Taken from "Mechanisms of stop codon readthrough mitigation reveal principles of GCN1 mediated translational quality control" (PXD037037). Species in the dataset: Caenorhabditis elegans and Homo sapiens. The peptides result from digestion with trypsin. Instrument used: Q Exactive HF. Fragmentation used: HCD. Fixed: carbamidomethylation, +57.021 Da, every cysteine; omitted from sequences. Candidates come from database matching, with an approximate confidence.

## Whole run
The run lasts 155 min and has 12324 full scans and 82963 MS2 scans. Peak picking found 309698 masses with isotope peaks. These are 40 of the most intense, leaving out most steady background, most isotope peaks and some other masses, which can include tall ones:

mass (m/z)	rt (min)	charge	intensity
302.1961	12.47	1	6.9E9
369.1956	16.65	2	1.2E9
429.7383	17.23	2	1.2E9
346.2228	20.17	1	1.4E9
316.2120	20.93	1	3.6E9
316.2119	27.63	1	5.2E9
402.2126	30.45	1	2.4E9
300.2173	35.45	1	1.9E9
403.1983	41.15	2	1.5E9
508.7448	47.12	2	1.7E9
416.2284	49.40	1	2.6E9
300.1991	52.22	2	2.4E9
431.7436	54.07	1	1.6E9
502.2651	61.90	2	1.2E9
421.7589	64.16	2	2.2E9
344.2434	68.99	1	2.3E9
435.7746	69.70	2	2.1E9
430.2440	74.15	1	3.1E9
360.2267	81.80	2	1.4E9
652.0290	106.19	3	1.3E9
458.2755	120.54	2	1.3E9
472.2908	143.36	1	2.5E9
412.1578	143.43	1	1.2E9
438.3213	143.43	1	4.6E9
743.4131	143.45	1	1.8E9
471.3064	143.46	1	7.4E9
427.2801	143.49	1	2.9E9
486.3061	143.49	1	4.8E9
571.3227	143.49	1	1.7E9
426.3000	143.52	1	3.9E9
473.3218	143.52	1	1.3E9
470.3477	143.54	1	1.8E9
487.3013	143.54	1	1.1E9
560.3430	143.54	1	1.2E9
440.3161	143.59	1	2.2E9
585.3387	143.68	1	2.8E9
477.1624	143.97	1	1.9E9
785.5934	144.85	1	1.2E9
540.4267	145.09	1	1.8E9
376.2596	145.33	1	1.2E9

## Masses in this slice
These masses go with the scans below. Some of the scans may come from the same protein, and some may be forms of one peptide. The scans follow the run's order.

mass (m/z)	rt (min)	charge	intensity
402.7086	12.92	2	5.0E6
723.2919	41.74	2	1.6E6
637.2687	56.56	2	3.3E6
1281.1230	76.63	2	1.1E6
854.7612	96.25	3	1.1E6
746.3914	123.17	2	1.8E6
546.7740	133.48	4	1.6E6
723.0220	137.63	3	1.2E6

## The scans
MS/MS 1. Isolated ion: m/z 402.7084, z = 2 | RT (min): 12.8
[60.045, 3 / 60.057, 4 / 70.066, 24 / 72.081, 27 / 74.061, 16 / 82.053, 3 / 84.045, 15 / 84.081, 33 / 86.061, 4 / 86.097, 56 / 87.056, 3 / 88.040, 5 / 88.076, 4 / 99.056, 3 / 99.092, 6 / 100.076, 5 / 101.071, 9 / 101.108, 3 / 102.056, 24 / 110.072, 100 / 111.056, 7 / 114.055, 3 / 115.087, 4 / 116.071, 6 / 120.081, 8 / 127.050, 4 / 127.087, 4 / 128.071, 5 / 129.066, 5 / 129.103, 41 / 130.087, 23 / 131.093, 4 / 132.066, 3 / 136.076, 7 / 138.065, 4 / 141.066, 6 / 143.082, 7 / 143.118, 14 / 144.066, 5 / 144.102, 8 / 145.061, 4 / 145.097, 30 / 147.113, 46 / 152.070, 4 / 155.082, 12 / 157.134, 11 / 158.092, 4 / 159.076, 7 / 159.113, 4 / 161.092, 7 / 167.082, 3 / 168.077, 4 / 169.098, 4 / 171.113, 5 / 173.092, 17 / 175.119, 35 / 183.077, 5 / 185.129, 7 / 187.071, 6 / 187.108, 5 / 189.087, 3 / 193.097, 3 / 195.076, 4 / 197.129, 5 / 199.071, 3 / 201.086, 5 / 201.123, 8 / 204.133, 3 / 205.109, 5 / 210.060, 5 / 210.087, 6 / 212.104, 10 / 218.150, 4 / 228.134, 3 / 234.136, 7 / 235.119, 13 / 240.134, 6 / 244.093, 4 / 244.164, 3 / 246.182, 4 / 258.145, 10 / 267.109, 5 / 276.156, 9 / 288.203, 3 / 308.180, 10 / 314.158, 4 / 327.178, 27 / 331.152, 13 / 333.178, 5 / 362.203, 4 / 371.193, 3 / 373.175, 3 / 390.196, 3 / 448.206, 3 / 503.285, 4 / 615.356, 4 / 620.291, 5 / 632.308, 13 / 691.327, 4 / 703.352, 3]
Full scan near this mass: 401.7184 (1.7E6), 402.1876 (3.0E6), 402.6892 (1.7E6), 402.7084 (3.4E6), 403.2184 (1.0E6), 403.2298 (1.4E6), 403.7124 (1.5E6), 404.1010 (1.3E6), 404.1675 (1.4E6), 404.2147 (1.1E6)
Peptide: TAELNEK, fairly confident
Protein: Chromatin-remodeling complex ATPase chain isw-1 (isw-1, P41877)
Peak labels:
ion	m/z
a1	74.061
imm E-H2O	84.045
imm K-NH3	84.081
imm L/I	86.097
imm N	87.056
imm K	101.108
imm E	102.056
y1-H2O	129.103
y1-NH3	130.087
a2	145.097
y1	147.113
b2-H2O	155.082
b2	173.092
y2-H2O	258.145
y2	276.156
y3-NH3	373.175
y3	390.196
y4	503.285
y6	703.352

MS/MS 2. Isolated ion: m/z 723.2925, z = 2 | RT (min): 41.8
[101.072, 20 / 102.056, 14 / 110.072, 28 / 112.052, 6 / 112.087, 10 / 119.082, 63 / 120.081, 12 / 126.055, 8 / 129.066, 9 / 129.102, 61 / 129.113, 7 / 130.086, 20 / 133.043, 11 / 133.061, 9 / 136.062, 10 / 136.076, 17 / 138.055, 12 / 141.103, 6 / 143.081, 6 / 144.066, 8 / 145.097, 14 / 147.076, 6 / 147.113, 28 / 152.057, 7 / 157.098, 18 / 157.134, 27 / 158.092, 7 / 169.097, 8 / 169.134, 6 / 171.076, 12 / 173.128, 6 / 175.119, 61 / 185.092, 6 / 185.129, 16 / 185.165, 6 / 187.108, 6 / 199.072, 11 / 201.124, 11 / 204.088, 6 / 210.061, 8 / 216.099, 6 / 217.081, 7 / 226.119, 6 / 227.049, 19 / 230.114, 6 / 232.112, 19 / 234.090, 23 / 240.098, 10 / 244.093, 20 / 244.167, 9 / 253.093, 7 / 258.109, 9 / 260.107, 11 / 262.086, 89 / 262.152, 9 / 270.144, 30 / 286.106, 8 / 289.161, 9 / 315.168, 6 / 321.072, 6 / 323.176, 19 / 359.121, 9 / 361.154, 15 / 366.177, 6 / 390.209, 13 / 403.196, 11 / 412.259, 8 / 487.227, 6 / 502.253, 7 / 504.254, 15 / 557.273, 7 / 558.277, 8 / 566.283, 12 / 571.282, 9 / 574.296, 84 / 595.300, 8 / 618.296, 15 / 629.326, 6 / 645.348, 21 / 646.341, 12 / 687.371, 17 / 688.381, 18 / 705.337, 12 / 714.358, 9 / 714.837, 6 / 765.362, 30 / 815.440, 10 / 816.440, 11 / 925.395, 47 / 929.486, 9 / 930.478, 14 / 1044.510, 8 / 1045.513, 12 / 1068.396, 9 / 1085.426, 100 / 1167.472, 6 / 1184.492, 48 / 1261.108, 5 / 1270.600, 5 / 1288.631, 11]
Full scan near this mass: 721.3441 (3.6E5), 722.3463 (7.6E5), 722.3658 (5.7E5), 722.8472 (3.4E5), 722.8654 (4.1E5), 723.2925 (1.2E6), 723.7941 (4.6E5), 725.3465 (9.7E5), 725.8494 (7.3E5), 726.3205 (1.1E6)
Peptide: TCVCCFNNTNR, confident
Protein: Secreted protein (CELE_ZC373.2, Q23258)
Peak labels:
ion	m/z
imm R-NH3	112.087
imm F	120.081
imm R	129.113
imm C(cam)	133.043
y1-NH3	158.092
y1	175.119
a2	234.090
b2	262.086
y2	289.161
b3	361.154
y3	390.209
y4-NH3	487.227
y4	504.254
y5	618.296
y6	765.362
y7	925.395
y8-NH3	1068.396
y8	1085.426
y9-NH3	1167.472
y9	1184.492
Probable second peptide in the scan: GVDQDNQLPNTSR, charge 2, m/z 722.35; its peaks: b2 157.098, y2 262.152, y5 574.296, y7 815.440, y8 929.486, y9 1044.510

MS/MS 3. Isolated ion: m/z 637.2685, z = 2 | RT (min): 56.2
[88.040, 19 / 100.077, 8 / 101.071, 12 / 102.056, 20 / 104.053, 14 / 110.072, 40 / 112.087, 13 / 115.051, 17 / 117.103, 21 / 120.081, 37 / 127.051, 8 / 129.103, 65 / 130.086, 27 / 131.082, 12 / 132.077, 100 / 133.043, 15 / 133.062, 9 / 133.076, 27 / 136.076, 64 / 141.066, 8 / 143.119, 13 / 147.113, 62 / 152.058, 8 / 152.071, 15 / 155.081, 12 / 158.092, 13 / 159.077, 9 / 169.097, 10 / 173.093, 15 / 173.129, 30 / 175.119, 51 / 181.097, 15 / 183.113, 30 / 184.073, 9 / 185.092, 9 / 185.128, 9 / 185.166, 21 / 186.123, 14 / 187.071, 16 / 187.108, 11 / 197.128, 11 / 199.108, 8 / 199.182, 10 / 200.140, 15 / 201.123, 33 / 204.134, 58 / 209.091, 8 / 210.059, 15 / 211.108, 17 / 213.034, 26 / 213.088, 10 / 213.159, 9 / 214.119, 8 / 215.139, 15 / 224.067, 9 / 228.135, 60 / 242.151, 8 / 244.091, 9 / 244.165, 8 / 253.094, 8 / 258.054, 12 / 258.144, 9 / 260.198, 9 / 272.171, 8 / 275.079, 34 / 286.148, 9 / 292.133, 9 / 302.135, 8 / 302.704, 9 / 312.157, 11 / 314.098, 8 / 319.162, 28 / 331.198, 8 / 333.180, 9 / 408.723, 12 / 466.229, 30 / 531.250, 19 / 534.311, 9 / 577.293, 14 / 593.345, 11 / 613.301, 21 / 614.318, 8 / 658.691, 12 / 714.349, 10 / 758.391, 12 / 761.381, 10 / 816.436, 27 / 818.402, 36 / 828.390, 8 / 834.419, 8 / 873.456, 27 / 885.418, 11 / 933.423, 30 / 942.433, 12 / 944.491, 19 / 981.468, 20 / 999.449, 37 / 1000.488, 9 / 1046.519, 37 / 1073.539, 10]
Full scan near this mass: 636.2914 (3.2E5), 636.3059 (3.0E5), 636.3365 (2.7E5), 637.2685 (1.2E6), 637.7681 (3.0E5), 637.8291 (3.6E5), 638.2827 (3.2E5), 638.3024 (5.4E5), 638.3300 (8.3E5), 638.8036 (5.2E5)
Peptide: NCGGGNTFFDGK, confident
Protein: Secreted protein (CELE_ZC373.2, Q23258)
Peak labels:
ion	m/z
imm D	88.040
imm F	120.081
y1-H2O	129.103
y1-NH3	130.086
imm C(cam)	133.043
y1	147.113
y2-H2O	186.123
y2-NH3	187.108
y2	204.134
b2-NH3	258.054
b2	275.079
y3-NH3	302.135
y3	319.162
y4	466.229
y5	613.301
y6	714.349
y7	828.390
y8	885.418
y9	942.433
y10	999.449
Probable second peptide in the scan: VQIDGPSSDVTR, charge 2, m/z 637.32; its peaks: y1 175.119, b2 228.135, y5 577.293, y7 761.381, y8 818.402, y9 933.423, y10 1046.519

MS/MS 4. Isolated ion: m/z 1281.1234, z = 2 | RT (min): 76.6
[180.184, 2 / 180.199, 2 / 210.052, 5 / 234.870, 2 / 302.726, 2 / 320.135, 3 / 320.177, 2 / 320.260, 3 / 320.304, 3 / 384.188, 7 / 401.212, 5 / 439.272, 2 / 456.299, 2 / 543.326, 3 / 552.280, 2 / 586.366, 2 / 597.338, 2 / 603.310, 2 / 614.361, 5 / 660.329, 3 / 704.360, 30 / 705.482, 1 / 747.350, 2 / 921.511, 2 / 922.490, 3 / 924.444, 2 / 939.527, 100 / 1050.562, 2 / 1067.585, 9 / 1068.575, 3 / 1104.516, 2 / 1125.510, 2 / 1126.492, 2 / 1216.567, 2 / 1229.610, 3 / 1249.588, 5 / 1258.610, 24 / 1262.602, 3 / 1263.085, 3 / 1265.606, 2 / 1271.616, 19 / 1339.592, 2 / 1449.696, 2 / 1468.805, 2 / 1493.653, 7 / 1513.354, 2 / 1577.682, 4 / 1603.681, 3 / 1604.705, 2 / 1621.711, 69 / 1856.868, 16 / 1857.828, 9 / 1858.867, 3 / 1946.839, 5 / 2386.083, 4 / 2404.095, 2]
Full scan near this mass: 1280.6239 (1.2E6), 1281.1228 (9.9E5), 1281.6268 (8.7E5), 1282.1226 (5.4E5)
Peptide: RTVVSAPIDGAPGTATCSDTTTPER at M+1, fairly confident
Protein: Secreted protein (CELE_ZC373.2, Q23258)
Peak labels:
ion	m/z
y3-NH3	384.188
y3	401.212
b4-NH3	439.272
b4	456.299
b5	543.326
a6	586.366
b6-NH3	597.338
y5	603.310
b6	614.361
y6	704.360
b9-H2O	921.511
b9-NH3	922.490
b9	939.527
b11-NH3	1050.562
b11	1067.585
parent-H2O²⁺	1271.616
y12	1339.592
y14	1493.653
y16-H2O	1603.681
y16-NH3	1604.705
y16	1621.711
b19	1856.868
y19	1946.839
b24	2386.083
y24	2404.095

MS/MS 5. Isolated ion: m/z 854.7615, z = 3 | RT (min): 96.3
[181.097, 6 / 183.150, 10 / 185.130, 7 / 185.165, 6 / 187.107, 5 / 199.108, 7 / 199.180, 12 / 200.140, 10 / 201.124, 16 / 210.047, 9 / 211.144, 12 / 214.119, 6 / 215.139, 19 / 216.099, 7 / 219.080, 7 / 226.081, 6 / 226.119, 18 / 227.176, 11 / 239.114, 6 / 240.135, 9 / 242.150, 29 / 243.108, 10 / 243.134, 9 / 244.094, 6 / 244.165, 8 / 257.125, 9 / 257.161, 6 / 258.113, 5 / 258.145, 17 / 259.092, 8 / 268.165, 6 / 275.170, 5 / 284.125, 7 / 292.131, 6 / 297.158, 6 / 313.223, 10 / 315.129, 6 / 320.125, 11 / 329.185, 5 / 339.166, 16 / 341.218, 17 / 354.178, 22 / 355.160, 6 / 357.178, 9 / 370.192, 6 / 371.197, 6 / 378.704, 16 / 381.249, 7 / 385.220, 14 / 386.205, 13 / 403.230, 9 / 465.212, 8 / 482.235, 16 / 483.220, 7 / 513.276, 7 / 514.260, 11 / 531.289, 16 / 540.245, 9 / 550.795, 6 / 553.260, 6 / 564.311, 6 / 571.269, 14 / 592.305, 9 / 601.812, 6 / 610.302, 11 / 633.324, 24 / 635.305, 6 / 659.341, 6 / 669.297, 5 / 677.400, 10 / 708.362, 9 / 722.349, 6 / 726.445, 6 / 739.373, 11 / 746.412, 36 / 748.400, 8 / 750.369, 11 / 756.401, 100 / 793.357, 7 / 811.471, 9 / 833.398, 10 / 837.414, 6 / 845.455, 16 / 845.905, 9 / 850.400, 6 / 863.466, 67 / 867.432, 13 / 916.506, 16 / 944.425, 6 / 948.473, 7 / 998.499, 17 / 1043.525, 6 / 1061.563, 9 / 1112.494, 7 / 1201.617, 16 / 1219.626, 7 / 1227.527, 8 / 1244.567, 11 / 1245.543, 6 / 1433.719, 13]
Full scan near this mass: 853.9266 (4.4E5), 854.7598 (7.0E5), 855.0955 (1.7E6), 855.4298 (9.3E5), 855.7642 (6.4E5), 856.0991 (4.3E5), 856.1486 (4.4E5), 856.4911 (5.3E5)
Peptide: LPIGPAQGEPTGTVDMNQPQQQQK, confident
Protein: small monomeric GTPase (rab-5, P91857)
Peak labels:
ion	m/z
a2	183.150
b2	211.144
GPA internal	226.119
AQG internal	257.125
y2-H2O	257.161
y2-NH3	258.145
PIG internal	268.165
y2	275.170
GEP internal	284.125
PAQ internal	297.158
QGE internal	315.129
QPQ internal	354.178
PTGT internal	357.178
y6-NH3²⁺	370.192
y6²⁺	378.704
b4	381.249
y3-H2O	385.220
y3-NH3	386.205
y3	403.230
QPQQ internal	482.235
PAQGE internal	483.220
y4-H2O	513.276
y4-NH3	514.260
y4	531.289
PIGPAQ internal	564.311
PTGTVD internal	571.269
y5	659.341
b7	677.400
y6-NH3	739.373
y6	756.401
y14-NH3²⁺	793.357
b9-H2O	845.455
y15²⁺	850.400
b9	863.466
y7-NH3	867.432
y8	998.499
b11	1061.563
b13-H2O	1201.617
b13	1219.626
y10-NH3	1227.527
y10	1244.567
b15	1433.719

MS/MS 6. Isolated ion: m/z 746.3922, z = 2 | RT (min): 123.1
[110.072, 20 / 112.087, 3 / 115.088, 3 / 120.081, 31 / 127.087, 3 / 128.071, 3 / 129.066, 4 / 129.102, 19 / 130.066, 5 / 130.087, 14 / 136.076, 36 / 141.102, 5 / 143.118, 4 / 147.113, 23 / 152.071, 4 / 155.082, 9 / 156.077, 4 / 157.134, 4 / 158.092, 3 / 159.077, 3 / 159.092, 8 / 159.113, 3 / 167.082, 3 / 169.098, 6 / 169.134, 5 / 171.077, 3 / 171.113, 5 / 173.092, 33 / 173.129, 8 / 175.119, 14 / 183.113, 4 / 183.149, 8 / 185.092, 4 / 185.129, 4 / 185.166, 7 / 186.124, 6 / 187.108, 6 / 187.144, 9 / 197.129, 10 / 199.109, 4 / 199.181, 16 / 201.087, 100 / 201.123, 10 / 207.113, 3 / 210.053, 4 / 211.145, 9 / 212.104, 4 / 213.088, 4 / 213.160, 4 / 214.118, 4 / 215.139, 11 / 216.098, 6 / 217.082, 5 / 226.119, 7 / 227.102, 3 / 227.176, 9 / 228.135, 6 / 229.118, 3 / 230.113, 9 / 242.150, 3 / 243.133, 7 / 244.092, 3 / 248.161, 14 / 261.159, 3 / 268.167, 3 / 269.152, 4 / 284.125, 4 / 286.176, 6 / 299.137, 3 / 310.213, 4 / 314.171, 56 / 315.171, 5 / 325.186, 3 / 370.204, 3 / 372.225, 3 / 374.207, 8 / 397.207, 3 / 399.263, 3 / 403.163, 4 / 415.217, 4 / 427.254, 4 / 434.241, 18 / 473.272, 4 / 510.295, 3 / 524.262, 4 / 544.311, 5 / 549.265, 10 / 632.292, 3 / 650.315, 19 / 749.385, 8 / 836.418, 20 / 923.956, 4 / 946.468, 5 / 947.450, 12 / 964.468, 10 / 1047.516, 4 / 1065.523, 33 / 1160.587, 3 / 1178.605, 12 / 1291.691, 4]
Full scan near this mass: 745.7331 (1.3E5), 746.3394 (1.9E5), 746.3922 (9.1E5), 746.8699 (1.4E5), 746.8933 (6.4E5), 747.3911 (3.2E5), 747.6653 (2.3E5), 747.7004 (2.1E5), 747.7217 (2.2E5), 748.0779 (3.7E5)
Peptide: AELLTQSVTDWTK, confident
Protein: Chromatin-remodeling complex ATPase chain isw-1 (isw-1, P41877)
Peak labels:
ion	m/z
y1-H2O	129.102
y1-NH3	130.087
y1	147.113
imm W	159.092
SV-CO internal	159.113
SV-H2O internal	169.098
a2	173.092
VT-CO internal	173.129
VT-H2O internal	183.113
SV internal	187.108
LT-CO internal	187.144
LT-H2O internal	197.129
LL-CO internal	199.181
b2	201.087
VT internal	201.123
TQ-H2O internal	212.104
LT internal	215.139
QS internal	216.098
TD internal	217.082
LL internal	227.176
TQ internal	230.113
EL internal	243.133
y2	248.161
a3	286.176
b3	314.171
a4	399.263
TDW internal	403.163
b4	427.254
y3	434.241
b5-H2O	510.295
y9-H2O²⁺	524.262
y4	549.265
y5	650.315
y6	749.385
y7	836.418
y8-H2O	946.468
y8-NH3	947.450
y8	964.468
y9-H2O	1047.516
y9	1065.523
y10-H2O	1160.587
y10	1178.605
y11	1291.691

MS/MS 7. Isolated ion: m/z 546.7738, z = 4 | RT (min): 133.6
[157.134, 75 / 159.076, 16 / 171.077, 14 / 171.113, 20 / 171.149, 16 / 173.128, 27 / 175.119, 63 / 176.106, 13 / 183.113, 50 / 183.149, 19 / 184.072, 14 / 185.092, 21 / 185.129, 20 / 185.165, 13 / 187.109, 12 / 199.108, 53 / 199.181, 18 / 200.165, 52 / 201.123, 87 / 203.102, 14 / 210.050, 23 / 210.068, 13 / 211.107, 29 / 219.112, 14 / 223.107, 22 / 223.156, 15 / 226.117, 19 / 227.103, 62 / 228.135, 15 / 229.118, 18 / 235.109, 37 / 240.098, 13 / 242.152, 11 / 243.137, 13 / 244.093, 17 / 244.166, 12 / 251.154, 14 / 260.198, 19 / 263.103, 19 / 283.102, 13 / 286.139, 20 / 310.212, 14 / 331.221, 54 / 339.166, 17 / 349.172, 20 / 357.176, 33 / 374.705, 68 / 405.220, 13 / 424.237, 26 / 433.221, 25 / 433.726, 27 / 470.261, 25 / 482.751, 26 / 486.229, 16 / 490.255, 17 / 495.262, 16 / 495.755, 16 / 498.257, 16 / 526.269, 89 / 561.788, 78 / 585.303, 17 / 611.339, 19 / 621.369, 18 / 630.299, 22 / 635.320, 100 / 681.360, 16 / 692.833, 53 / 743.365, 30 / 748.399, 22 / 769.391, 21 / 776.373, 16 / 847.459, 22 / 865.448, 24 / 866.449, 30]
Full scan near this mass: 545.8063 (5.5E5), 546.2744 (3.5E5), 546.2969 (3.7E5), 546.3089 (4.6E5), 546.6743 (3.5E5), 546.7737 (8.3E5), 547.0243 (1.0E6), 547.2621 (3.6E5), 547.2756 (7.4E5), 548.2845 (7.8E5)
Peptide: ALQDGLTTDFASGFISNDRR, fairly confident
Protein: Secreted protein (CELE_ZC373.2, Q23258)
Peak labels:
ion	m/z
a2	157.134
y1	175.119
b2	185.129
DGL internal	286.139
y2	331.221
LQD internal	357.176
y8²⁺	482.751
y9²⁺	526.269
y10²⁺	561.788
y5-NH3	630.299
y11²⁺	635.320
b7-H2O	681.360
y12²⁺	692.833
y13²⁺	743.365

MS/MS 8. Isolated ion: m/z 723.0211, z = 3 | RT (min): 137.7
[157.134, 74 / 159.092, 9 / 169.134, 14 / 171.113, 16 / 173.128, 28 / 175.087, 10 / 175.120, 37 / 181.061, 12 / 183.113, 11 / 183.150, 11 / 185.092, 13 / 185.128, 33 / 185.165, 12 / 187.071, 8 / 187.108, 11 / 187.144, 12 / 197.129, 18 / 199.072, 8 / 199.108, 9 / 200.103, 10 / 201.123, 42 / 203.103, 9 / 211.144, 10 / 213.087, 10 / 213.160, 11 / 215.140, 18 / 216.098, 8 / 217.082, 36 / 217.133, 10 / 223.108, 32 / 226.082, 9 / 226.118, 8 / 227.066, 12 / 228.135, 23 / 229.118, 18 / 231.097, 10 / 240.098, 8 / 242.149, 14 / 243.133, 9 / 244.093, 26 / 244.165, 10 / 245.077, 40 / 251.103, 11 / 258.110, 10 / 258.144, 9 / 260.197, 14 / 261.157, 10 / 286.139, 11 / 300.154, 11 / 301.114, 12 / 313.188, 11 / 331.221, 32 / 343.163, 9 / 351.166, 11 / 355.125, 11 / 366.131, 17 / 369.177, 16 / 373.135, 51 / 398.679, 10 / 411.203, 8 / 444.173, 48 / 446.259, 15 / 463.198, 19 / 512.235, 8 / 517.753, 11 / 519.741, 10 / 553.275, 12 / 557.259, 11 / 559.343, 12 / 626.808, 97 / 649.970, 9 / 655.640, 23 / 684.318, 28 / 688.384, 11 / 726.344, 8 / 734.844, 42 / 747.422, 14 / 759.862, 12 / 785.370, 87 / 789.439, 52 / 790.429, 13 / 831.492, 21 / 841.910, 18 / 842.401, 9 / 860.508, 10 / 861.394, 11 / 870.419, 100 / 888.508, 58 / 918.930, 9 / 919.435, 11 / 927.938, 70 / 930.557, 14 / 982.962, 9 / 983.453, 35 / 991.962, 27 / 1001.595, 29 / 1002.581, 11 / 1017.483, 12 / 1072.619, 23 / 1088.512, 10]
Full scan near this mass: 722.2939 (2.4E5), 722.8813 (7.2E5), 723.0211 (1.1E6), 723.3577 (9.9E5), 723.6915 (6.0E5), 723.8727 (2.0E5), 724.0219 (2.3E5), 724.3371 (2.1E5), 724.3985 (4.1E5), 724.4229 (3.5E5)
Compared with scan 7, the neutral mass is about 17.02 Da lighter. The peaks in common include that scan's b2, y1 and y2. Moved by the same mass, divided by the ion's charge: that scan's y9²⁺ to 517.753, y10²⁺ to 553.275, y11²⁺ to 626.808, y12²⁺ to 684.318, y13²⁺ to 734.844.
Peptide: ALQDGLTTDFASGFISN(-nh3)DRR, leaning
Protein: Secreted protein (CELE_ZC373.2, Q23258), if the peptide is right
Peak labels:
ion	m/z
a2	157.134
y1	175.120
b2	185.128
ASG internal	216.098
DGL internal	286.139
QDG internal	301.114
b3	313.188
y2	331.221
y9²⁺	517.753
y10²⁺	553.275
y11²⁺	626.808
y12²⁺	684.318
y6-NH3	726.344
y13²⁺	734.844
y14²⁺	785.370
y15²⁺	841.910
y16²⁺	870.419
y17-H2O²⁺	918.930
y17-NH3²⁺	919.435
y17²⁺	927.938
y18-H2O²⁺	982.962
y18-NH3²⁺	983.453
y18²⁺	991.962
y9-NH3	1017.483
y10-NH3	1088.512

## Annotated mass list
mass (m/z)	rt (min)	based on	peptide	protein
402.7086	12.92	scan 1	TAELNEK	isw-1
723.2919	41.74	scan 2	TCVCCFNNTNR	Secreted protein (Q23258)
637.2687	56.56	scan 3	NCGGGNTFFDGK	Secreted protein (Q23258)
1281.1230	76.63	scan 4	RTVVSAPIDGAPGTATCSDTTTPER at M+1	Secreted protein (Q23258)
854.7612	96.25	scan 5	LPIGPAQGEPTGTVDMNQPQQQQK	rab-5
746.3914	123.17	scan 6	AELLTQSVTDWTK	isw-1
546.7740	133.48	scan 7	ALQDGLTTDFASGFISNDRR	Secreted protein (Q23258)
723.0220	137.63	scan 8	ALQDGLTTDFASGFISN(-nh3)DRR (uncertain)	Secreted protein (Q23258), if the peptide is right

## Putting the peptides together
- Scans 1 and 6: 2 peptides of Chromatin-remodeling complex ATPase chain isw-1 (isw-1, P41877). These scans cover residues 636-642 and 792-804 of its 1009 residues.
- Scans 2, 3, 4 and 7: 4 peptides of Secreted protein (CELE_ZC373.2, Q23258). These scans cover residues 28-52 and 61-103 of its 104 residues. Scan 8 may belong here too.